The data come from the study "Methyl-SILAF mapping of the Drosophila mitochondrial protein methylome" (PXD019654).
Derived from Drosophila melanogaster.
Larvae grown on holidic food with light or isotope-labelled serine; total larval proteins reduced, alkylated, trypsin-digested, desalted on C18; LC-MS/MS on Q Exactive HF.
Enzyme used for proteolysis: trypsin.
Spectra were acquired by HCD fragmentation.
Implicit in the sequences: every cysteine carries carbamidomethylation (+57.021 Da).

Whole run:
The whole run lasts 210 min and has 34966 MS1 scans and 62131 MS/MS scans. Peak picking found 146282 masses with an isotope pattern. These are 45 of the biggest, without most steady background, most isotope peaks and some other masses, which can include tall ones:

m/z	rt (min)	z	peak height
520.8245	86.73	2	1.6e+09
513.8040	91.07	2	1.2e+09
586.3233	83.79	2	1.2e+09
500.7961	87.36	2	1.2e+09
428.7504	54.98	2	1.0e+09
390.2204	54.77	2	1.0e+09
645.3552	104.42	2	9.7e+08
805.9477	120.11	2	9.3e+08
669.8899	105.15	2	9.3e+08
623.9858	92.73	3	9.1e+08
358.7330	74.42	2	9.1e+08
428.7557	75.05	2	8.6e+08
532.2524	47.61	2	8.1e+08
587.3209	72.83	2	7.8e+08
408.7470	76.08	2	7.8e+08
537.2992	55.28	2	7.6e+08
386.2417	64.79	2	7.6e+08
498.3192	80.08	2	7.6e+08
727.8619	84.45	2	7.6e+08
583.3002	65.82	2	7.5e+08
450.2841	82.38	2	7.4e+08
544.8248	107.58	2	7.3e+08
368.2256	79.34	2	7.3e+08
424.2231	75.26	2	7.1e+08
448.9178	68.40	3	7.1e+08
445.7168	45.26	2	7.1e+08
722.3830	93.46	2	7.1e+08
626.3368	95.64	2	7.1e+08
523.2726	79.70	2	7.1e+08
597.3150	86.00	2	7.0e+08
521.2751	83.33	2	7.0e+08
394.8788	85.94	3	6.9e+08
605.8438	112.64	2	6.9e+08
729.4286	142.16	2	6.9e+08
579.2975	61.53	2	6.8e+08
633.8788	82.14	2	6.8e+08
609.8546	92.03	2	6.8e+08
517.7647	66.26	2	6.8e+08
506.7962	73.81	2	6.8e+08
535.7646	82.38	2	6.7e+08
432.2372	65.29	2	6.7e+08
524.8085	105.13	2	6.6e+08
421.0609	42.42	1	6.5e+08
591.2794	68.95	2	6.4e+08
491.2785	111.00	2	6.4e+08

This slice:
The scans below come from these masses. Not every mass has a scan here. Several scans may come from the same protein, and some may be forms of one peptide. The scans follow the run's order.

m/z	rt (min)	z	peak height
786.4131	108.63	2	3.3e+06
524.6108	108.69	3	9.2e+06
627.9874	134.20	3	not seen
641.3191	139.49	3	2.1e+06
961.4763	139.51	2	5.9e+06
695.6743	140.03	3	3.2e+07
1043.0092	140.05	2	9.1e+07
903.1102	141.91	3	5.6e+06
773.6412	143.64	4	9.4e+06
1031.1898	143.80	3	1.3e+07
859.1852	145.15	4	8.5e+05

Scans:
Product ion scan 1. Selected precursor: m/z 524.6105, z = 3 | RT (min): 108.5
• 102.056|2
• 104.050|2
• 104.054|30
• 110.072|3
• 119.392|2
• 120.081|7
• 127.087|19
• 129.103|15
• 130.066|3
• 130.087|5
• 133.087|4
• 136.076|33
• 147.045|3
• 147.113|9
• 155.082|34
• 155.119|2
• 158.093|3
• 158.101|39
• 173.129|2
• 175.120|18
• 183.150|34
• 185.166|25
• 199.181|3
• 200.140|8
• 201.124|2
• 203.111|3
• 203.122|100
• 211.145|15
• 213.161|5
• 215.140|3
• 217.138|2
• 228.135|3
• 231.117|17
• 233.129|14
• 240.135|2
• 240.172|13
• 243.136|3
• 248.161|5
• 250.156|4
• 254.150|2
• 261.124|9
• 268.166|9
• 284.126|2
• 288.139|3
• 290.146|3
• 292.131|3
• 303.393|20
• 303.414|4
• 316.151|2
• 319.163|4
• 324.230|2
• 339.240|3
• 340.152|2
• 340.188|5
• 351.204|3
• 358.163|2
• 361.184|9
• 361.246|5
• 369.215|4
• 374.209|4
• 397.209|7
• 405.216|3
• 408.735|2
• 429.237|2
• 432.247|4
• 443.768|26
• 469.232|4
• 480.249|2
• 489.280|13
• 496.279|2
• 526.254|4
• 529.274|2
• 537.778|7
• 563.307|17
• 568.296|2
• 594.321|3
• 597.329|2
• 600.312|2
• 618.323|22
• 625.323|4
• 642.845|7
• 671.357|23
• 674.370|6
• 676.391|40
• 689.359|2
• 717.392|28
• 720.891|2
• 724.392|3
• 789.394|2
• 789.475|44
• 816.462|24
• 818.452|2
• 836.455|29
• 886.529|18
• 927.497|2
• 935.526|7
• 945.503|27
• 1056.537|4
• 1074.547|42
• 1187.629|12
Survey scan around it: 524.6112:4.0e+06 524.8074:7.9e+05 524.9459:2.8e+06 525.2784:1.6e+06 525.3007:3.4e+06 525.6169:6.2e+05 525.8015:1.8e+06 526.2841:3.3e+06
Annotated peaks: 175.120 -> y1+ | 290.146 -> y2+ | 361.184 -> y3+ | 489.280 -> y4+ | 618.323 -> y5+ | 717.392 -> y6+ | 816.462 -> y7+ | 408.735 -> y7++ | 945.503 -> y8+ | 1074.547 -> y9+ | 537.778 -> y9++ | 1187.629 -> y10+ | 594.321 -> y10++ | 642.845 -> y11++ | 671.357 -> y12++ | 720.891 -> y13++ | 231.117 -> b2+ | 288.139 -> b3+ | 158.093 -> y1-NH3+ | 600.312 -> y5-H2O+ | 927.497 -> y8-H2O+ | 1056.537 -> y9-H2O+ | 203.122 -> a2+ | 254.150 -> int. VGP | 268.166 -> int. GPI | 340.152 -> int. EEV-H2O | 340.188 -> int. PIE | 358.163 -> int. EEV | 397.209 -> int. GPIE | 469.232 -> int. PIEE | 568.296 -> int. PIEEV | 102.056 -> immonium E | 104.054 -> immonium M
Rank 1: MVGPIEEVVEKADR
Reliability: 99%
From: ATP synthase subunit beta, mitochondrial (ATPsynbeta, Q05825)

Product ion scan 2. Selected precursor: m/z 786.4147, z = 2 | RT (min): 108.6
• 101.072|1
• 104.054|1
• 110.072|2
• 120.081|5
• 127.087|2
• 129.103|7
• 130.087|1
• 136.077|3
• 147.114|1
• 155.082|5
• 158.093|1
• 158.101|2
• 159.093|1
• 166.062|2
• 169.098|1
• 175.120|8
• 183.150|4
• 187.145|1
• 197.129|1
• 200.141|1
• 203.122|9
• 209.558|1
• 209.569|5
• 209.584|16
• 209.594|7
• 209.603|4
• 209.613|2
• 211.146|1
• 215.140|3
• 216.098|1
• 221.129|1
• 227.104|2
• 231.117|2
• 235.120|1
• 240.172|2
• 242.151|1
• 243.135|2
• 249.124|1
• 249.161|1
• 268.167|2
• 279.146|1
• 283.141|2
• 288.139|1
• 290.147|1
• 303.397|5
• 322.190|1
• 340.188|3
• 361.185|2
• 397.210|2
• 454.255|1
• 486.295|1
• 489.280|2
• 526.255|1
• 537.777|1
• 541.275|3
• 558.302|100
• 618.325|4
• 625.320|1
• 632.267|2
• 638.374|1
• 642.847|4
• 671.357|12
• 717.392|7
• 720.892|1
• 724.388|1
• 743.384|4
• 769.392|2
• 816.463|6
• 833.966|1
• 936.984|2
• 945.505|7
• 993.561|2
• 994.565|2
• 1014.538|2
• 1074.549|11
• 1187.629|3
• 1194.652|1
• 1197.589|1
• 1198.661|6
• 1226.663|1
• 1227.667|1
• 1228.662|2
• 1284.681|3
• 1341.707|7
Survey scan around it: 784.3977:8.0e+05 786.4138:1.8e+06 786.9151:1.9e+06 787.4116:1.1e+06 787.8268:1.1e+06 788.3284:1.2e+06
The same neutral mass as scan 1, in a different charge state and at about the same time. The peaks in common include that scan's y7+, y8+, y9+, y9++, y10+, y11++, y12++ and y13++.
Annotated peaks: 175.120 -> y1+ | 290.147 -> y2+ | 361.185 -> y3+ | 489.280 -> y4+ | 618.325 -> y5+ | 717.392 -> y6+ | 816.463 -> y7+ | 945.505 -> y8+ | 1074.549 -> y9+ | 537.777 -> y9++ | 1187.629 -> y10+ | 1284.681 -> y11+ | 642.847 -> y11++ | 1341.707 -> y12+ | 671.357 -> y12++ | 720.892 -> y13++ | 231.117 -> b2+ | 288.139 -> b3+ | 158.093 -> y1-NH3+ | 203.122 -> a2+ | 268.167 -> int. GPI | 340.188 -> int. PIE | 397.210 -> int. GPIE | 104.054 -> immonium M
Rank 1: MVGPIEEVVEKADR
Reliability: 99%
From: ATP synthase subunit beta, mitochondrial (ATPsynbeta, Q05825)

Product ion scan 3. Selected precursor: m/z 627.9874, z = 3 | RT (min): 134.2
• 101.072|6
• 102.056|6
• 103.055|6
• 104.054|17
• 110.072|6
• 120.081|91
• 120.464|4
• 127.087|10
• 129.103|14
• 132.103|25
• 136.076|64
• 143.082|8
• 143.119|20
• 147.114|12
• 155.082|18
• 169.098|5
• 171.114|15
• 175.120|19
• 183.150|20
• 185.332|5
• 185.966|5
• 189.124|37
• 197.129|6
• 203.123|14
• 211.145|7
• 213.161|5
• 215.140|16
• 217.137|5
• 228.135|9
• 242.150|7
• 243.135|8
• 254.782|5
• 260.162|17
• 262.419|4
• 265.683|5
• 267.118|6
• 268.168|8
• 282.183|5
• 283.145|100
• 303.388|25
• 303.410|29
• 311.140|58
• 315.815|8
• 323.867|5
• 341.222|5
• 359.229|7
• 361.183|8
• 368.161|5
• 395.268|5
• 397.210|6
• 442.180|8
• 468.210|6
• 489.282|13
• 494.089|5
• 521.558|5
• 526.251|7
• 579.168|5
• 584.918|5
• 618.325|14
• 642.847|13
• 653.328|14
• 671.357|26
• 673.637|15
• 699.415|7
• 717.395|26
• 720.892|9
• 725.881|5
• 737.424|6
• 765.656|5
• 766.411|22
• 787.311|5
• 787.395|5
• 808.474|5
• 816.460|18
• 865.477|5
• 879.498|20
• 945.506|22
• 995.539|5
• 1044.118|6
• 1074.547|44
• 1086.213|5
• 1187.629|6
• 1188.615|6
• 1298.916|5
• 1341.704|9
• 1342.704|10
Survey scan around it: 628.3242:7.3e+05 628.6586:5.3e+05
Relative to scan 2, this peptide measures about 310.13 Da heavier. Shared peaks include that scan's y7+, y8+, y9+, y10+, y11++, y12+, y12++ and y13++.
Annotated peaks: 175.120 -> y1+ | 361.183 -> y3+ | 489.282 -> y4+ | 618.325 -> y5+ | 717.395 -> y6+ | 816.460 -> y7+ | 945.506 -> y8+ | 1074.547 -> y9+ | 1187.629 -> y10+ | 642.847 -> y11++ | 1341.704 -> y12+ | 671.357 -> y12++ | 720.892 -> y13++ | 311.140 -> b2+ | 442.180 -> b3+ | 283.145 -> a2+ | 127.087 -> int. GP-CO | 155.082 -> int. GP | 183.150 -> int. PI-CO | 211.145 -> int. PI | 215.140 -> int. IE-CO | 243.135 -> int. IE | 268.168 -> int. GPI | 397.210 -> int. GPIE | 102.056 -> immonium E | 104.054 -> immonium M | 120.081 -> immonium F | 136.076 -> immonium Y | 1342.704 -> y12+ iso1
Rank 1: FYMVGPIEEVVEKADR
Reliability: 99%
From: ATP synthase subunit beta, mitochondrial (ATPsynbeta, Q05825)

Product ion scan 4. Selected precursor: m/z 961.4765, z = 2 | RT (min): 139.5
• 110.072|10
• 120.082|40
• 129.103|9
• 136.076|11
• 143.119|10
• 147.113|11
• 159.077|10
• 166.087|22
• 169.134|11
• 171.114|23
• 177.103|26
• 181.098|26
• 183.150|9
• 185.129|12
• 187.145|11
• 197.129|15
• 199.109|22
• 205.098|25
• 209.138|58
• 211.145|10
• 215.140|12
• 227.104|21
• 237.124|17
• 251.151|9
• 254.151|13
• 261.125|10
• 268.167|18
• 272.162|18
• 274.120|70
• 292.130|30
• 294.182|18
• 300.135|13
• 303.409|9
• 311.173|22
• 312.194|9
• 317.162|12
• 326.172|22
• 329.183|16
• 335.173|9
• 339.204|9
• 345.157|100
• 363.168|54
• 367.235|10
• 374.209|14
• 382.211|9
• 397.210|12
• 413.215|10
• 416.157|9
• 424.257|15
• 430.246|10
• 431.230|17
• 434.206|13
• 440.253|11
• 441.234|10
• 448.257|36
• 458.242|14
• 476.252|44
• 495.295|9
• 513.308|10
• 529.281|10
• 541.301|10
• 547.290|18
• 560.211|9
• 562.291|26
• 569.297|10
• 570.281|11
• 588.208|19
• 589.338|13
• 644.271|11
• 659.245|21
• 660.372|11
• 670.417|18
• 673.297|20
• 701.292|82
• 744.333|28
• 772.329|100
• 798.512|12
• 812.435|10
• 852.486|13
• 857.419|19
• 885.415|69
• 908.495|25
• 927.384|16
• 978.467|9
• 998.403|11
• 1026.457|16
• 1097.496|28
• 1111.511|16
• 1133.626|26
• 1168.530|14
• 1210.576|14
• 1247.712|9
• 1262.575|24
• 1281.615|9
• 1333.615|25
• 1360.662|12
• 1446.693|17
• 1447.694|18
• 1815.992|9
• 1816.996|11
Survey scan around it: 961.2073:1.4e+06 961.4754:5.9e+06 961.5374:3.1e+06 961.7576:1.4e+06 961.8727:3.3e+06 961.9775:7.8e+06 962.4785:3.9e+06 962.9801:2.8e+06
Annotated peaks: 166.087 -> y1+ | 237.124 -> y2+ | 562.291 -> y5+ | 812.435 -> y7+ | 1262.575 -> y11+ | 1333.615 -> y12+ | 1446.693 -> y13+ | 205.098 -> b2+ | 292.130 -> b3+ | 363.168 -> b4+ | 476.252 -> b5+ | 589.338 -> b6+ | 660.372 -> b7+ | 1360.662 -> b13+ | 274.120 -> b3-H2O+ | 345.157 -> b4-H2O+ | 458.242 -> b5-H2O+ | 177.103 -> a2+ | 335.173 -> a4+ | 448.257 -> a5+ | 254.151 -> int. SAI-H2O | 272.162 -> int. SAI | 326.172 -> int. PEV | 397.210 -> int. PEVA | 416.157 -> int. YDH | 110.072 -> immonium H | 120.082 -> immonium F | 136.076 -> immonium Y | 1447.694 -> y13+ iso1
Rank 1: GFSAILAGDYDHLPEVAF
Reliability: 99%
From: ATP synthase subunit beta, mitochondrial (ATPsynbeta, Q05825)

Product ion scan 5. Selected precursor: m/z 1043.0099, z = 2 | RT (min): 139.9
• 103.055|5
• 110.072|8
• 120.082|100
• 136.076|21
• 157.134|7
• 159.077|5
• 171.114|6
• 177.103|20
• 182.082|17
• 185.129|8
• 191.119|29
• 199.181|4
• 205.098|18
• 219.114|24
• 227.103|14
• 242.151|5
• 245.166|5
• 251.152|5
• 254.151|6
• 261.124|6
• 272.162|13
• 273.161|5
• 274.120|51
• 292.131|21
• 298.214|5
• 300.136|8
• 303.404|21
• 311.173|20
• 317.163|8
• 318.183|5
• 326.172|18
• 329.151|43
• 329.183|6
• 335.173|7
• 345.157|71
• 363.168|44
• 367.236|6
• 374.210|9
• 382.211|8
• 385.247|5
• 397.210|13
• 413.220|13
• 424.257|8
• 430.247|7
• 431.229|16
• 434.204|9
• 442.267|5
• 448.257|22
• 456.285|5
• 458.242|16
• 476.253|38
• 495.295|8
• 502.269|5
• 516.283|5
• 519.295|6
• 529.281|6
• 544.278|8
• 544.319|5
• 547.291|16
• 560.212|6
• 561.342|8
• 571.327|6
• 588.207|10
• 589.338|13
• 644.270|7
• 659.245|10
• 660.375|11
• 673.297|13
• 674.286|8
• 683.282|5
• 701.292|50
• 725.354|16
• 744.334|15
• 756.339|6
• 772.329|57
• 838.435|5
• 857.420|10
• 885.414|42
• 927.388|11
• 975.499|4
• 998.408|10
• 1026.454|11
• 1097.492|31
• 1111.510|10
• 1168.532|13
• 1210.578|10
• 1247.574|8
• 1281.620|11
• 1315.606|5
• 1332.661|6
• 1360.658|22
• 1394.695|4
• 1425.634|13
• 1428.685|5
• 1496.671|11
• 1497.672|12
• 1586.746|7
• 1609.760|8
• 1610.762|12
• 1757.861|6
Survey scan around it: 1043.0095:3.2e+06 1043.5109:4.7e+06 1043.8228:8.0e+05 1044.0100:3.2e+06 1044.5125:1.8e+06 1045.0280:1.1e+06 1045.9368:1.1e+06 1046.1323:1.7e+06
Compared with scan 4, the neutral mass is about 163.07 Da heavier. The peaks in common include that scan's b2+, b3+, b4+, b5+, b6+, b7+ and b13+. Shifted by that mass: scan 4's y1+ to 329.151 (y2+ here), y5+ to 725.354 (y6+ here), y7+ to 975.499 (y8+ here), y11+ to 1425.634 (y12+ here), y12+ to 1496.671 (y13+ here).
Annotated peaks: 182.082 -> y1+ | 329.151 -> y2+ | 725.354 -> y6+ | 838.435 -> y7+ | 975.499 -> y8+ | 1425.634 -> y12+ | 1496.671 -> y13+ | 1609.760 -> y14+ | 205.098 -> b2+ | 292.131 -> b3+ | 363.168 -> b4+ | 476.253 -> b5+ | 589.338 -> b6+ | 660.375 -> b7+ | 1247.574 -> b12+ | 1360.658 -> b13+ | 1586.746 -> b15+ | 274.120 -> b3-H2O+ | 345.157 -> b4-H2O+ | 458.242 -> b5-H2O+ | 571.327 -> b6-H2O+ | 177.103 -> a2+ | 335.173 -> a4+ | 448.257 -> a5+ | 561.342 -> a6+ | 1332.661 -> a13+ | 157.134 -> int. AI-CO | 159.077 -> int. SA | 171.114 -> int. VA | 185.129 -> int. AI | 191.119 -> int. AF-CO | 219.114 -> int. AF | 227.103 -> int. PE | 242.151 -> int. LAG | 251.152 -> int. HL | 254.151 -> int. SAI-H2O | 272.162 -> int. SAI | 298.214 -> int. AIL | 318.183 -> int. VAF | 326.172 -> int. PEV | 385.247 -> int. SAIL | 397.210 -> int. PEVA | 544.278 -> int. PEVAF | 110.072 -> immonium H | 120.082 -> immonium F | 136.076 -> immonium Y | 1497.672 -> y13+ iso1 | 1610.762 -> y14+ iso1
Rank 1: GFSAILAGDYDHLPEVAFY
Reliability: 99%
From: ATP synthase subunit beta, mitochondrial (ATPsynbeta, Q05825)

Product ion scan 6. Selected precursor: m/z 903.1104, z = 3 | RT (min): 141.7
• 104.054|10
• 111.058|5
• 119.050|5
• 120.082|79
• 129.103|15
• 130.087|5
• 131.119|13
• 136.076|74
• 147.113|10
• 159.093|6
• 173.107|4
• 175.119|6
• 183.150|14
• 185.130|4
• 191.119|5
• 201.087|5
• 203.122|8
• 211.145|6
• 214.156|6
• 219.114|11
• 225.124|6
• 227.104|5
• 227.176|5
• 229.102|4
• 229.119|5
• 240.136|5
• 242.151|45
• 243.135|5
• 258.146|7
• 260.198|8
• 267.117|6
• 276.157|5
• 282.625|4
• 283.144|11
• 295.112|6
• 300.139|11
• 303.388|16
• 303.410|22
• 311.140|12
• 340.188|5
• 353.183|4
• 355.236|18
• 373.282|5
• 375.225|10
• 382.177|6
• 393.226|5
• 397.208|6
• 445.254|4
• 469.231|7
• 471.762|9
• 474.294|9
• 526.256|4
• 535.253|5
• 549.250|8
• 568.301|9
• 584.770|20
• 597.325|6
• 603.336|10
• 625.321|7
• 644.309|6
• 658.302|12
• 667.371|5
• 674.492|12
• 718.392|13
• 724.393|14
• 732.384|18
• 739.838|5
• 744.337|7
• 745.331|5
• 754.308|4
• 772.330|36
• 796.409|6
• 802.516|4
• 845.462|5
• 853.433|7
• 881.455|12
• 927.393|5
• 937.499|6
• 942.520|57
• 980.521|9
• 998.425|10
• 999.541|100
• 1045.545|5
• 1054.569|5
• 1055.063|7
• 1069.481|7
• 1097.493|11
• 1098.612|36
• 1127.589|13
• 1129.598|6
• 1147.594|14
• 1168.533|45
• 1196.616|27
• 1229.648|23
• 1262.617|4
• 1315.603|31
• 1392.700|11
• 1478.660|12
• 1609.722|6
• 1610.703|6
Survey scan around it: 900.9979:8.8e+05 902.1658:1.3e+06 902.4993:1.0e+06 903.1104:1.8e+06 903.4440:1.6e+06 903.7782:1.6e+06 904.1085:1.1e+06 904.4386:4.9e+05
Annotated peaks: 147.113 -> y1+ | 276.157 -> y2+ | 375.225 -> y3+ | 474.294 -> y4+ | 603.336 -> y5+ | 732.384 -> y6+ | 845.462 -> y7+ | 942.520 -> y8+ | 471.762 -> y8++ | 999.541 -> y9+ | 1098.612 -> y10+ | 1229.648 -> y11+ | 1392.700 -> y12+ | 772.330 -> b7+ | 998.425 -> b9+ | 1097.493 -> b10+ | 549.250 -> b10++ | 1168.533 -> b11+ | 584.770 -> b11++ | 1315.603 -> b12+ | 658.302 -> b12++ | 1478.660 -> b13+ | 739.838 -> b13++ | 1609.722 -> b14+ | 129.103 -> y1-H2O+ | 130.087 -> y1-NH3+ | 258.146 -> y2-H2O+ | 744.337 -> a7+ | 183.150 -> int. LP-CO | 191.119 -> int. AF-CO | 211.145 -> int. LP | 219.114 -> int. AF | 225.124 -> int. IE-H2O | 227.104 -> int. PE | 229.119 -> int. EV | 243.135 -> int. IE | 267.117 -> int. YM-CO | 283.144 -> int. FY-CO | 295.112 -> int. YM | 311.140 -> int. FY | 340.188 -> int. LPE | 382.177 -> int. AFY | 397.208 -> int. PEVA | 469.231 -> int. PIEE | 568.301 -> int. PIEEV | 667.371 -> int. PIEEVV | 104.054 -> immonium M | 120.082 -> immonium F | 136.076 -> immonium Y
Rank 1: AGDYDHLPEVAFYMVGPIEEVVEK
Reliability: 99%
From: ATP synthase subunit beta, mitochondrial (ATPsynbeta, Q05825)

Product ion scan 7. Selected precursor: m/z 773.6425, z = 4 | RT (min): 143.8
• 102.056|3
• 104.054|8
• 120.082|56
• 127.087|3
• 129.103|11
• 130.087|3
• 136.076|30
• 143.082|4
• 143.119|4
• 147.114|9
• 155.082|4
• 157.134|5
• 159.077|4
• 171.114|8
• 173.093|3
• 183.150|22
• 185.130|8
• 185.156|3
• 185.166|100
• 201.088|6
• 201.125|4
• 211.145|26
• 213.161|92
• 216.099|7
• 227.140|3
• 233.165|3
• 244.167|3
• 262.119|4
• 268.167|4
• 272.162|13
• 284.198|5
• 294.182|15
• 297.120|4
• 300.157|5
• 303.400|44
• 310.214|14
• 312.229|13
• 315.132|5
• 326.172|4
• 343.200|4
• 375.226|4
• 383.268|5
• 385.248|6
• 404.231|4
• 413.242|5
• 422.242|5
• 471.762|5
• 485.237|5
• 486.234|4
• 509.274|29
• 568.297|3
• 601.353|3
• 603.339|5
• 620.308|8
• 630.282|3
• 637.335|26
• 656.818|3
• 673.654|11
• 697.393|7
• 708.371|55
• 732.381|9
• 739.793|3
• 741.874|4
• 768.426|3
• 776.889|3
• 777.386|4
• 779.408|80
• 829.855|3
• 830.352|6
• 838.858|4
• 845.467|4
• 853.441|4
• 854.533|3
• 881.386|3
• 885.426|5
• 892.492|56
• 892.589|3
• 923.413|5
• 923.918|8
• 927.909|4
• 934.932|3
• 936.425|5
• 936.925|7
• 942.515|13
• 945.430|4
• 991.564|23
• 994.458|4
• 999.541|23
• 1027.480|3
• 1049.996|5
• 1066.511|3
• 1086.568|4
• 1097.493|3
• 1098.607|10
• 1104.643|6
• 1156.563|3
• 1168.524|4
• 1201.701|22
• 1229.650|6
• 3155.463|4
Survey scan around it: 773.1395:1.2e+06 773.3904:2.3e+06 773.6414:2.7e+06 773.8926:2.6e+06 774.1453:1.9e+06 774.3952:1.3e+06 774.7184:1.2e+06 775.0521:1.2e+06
Against scan 6, the neutral mass is about 384.23 Da heavier. Recurring here: scan 6's y5+, y6+, y7+, y8+, y8++, y9+, y10+ and y11+. Shifted by that mass, divided by the ion's charge: scan 6's b7+ to 1156.563 (b11+ here), b11++ to 776.889 (b15++ here).
Annotated peaks: 147.114 -> y1+ | 375.226 -> y3+ | 603.339 -> y5+ | 732.381 -> y6+ | 845.467 -> y7+ | 942.515 -> y8+ | 471.762 -> y8++ | 999.541 -> y9+ | 1098.607 -> y10+ | 1229.650 -> y11+ | 159.077 -> b2+ | 272.162 -> b3+ | 385.248 -> b4+ | 1156.563 -> b11+ | 776.889 -> b15++ | 129.103 -> y1-H2O+ | 130.087 -> y1-NH3+ | 1066.511 -> b20-H2O++ | 244.167 -> a3+ | 102.056 -> immonium E | 104.054 -> immonium M | 120.082 -> immonium F | 136.076 -> immonium Y | 777.386 -> b15++ iso1
Rank 1: SAILAGDYDHLPEVAFYMVGPIEEVVEK
Reliability: 99%
From: ATP synthase subunit beta, mitochondrial (ATPsynbeta, Q05825)

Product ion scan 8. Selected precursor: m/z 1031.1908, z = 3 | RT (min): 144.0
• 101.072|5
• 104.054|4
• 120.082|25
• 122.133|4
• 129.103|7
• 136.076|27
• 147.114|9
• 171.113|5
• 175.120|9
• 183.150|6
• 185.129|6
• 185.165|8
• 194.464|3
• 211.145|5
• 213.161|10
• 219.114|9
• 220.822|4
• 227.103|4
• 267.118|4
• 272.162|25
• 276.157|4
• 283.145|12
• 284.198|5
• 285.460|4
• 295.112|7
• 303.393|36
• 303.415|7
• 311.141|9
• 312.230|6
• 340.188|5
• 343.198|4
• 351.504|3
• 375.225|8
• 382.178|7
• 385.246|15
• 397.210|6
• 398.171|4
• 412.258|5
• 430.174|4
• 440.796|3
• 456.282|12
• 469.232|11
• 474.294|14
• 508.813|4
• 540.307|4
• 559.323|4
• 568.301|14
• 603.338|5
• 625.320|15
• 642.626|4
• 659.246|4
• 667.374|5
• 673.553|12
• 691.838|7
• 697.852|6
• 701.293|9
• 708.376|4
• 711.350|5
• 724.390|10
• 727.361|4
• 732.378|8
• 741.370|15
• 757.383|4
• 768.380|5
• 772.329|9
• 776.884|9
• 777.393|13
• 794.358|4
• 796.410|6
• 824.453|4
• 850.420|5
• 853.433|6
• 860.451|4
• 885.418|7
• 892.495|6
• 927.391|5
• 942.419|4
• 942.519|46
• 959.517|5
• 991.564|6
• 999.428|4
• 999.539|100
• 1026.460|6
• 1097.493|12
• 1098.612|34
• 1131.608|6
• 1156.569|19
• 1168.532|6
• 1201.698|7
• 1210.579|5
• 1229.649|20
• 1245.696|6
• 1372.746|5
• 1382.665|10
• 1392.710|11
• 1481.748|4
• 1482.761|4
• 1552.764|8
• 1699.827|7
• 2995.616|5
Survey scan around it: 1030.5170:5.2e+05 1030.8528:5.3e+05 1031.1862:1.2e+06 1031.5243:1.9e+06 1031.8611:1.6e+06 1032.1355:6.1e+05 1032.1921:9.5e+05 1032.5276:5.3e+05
Same neutral mass as scan 7, at another charge and at about the same time. Shared peaks include that scan's y1+, y3+, y5+, y6+, y8+, y9+, y10+ and y11+.
Annotated peaks: 147.114 -> y1+ | 276.157 -> y2+ | 375.225 -> y3+ | 474.294 -> y4+ | 603.338 -> y5+ | 732.378 -> y6+ | 942.519 -> y8+ | 999.539 -> y9+ | 1098.612 -> y10+ | 1229.649 -> y11+ | 1392.710 -> y12+ | 272.162 -> b3+ | 385.246 -> b4+ | 456.282 -> b5+ | 1156.569 -> b11+ | 1382.665 -> b13+ | 691.838 -> b13++ | 1481.748 -> b14+ | 741.370 -> b14++ | 1552.764 -> b15+ | 776.884 -> b15++ | 1699.827 -> b16+ | 850.420 -> b16++ | 129.103 -> y1-H2O+ | 171.113 -> int. VA | 183.150 -> int. LP-CO | 185.129 -> int. AI | 211.145 -> int. LP | 219.114 -> int. AF | 227.103 -> int. PE | 267.118 -> int. YM-CO | 283.145 -> int. FY-CO | 295.112 -> int. YM | 311.141 -> int. FY | 340.188 -> int. LPE | 382.178 -> int. AFY | 397.210 -> int. PEVA | 469.232 -> int. PIEE | 568.301 -> int. PIEEV | 667.374 -> int. PIEEVV | 104.054 -> immonium M | 120.082 -> immonium F | 136.076 -> immonium Y | 1482.761 -> b14+ iso1
Rank 1: SAILAGDYDHLPEVAFYMVGPIEEVVEK
Reliability: 99%
From: ATP synthase subunit beta, mitochondrial (ATPsynbeta, Q05825)

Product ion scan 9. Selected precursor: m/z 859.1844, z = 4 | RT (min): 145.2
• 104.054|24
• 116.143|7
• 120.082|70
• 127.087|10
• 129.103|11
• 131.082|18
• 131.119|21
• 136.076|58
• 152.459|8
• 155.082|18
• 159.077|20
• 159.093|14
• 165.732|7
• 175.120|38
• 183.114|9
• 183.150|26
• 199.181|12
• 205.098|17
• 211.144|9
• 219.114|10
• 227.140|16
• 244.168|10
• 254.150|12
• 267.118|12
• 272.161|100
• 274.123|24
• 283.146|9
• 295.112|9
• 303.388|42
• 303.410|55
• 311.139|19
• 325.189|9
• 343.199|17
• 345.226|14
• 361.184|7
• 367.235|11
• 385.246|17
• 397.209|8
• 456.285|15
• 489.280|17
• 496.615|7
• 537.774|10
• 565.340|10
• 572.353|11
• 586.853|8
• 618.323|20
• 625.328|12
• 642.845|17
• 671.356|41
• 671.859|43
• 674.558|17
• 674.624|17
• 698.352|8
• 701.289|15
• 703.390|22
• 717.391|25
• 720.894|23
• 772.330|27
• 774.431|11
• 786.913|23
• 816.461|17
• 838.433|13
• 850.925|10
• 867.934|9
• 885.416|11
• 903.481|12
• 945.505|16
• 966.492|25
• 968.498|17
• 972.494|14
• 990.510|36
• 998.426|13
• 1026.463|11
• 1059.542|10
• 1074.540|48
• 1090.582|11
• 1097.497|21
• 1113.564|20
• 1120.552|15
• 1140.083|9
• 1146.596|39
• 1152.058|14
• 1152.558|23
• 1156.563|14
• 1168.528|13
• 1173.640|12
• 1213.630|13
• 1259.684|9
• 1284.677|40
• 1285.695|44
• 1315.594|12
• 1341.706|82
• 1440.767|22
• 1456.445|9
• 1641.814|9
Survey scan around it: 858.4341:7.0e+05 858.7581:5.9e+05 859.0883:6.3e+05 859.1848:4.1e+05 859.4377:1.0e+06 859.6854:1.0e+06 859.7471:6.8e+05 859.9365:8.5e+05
Against scan 8, the neutral mass is about 342.16 Da heavier. Shared peaks include that scan's b3+, b4+, b5+ and b11+. Shifted by that mass: scan 8's y1+ to 489.280 (y4+ here), y2+ to 618.323 (y5+ here), y3+ to 717.391 (y6+ here), y4+ to 816.461 (y7+ here), y5+ to 945.505 (y8+ here).
Annotated peaks: 175.120 -> y1+ | 361.184 -> y3+ | 489.280 -> y4+ | 618.323 -> y5+ | 717.391 -> y6+ | 816.461 -> y7+ | 945.505 -> y8+ | 1074.540 -> y9+ | 537.774 -> y9++ | 1284.677 -> y11+ | 642.845 -> y11++ | 1341.706 -> y12+ | 671.356 -> y12++ | 1440.767 -> y13+ | 720.894 -> y13++ | 159.077 -> b2+ | 272.161 -> b3+ | 385.246 -> b4+ | 456.285 -> b5+ | 1156.563 -> b11+ | 254.150 -> b3-H2O+ | 367.235 -> b4-H2O+ | 131.082 -> a2+ | 244.168 -> a3+ | 127.087 -> int. GP-CO | 155.082 -> int. GP | 183.150 -> int. LP-CO | 211.144 -> int. LP | 219.114 -> int. AF | 267.118 -> int. YM-CO | 283.146 -> int. FY-CO | 295.112 -> int. YM | 311.139 -> int. FY | 397.209 -> int. PEVA | 104.054 -> immonium M | 120.082 -> immonium F | 136.076 -> immonium Y | 671.859 -> y12++ iso1
Rank 1: SAILAGDYDHLPEVAFYMVGPIEEVVEKADR
Reliability: 99%
From: ATP synthase subunit beta, mitochondrial (ATPsynbeta, Q05825)

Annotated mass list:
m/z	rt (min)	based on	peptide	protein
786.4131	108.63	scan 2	MVGPIEEVVEKADR	ATPsynbeta
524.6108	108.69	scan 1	MVGPIEEVVEKADR	ATPsynbeta
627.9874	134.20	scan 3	FYMVGPIEEVVEKADR	ATPsynbeta
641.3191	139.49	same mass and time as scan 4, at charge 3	GFSAILAGDYDHLPEVAF	ATPsynbeta
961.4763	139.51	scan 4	GFSAILAGDYDHLPEVAF	ATPsynbeta
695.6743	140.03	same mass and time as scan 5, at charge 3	GFSAILAGDYDHLPEVAFY	ATPsynbeta
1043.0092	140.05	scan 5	GFSAILAGDYDHLPEVAFY	ATPsynbeta
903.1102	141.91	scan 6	AGDYDHLPEVAFYMVGPIEEVVEK	ATPsynbeta
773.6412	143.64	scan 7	SAILAGDYDHLPEVAFYMVGPIEEVVEK	ATPsynbeta
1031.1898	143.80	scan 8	SAILAGDYDHLPEVAFYMVGPIEEVVEK	ATPsynbeta
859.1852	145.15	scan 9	SAILAGDYDHLPEVAFYMVGPIEEVVEKADR	ATPsynbeta

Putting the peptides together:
- Scans 1, 2, 3, 4, 5, 6, 7, 8 and 9: 7 peptides of ATP synthase subunit beta, mitochondrial (ATPsynbeta, Q05825). These scans cover residues 467-499 of its 505 residues.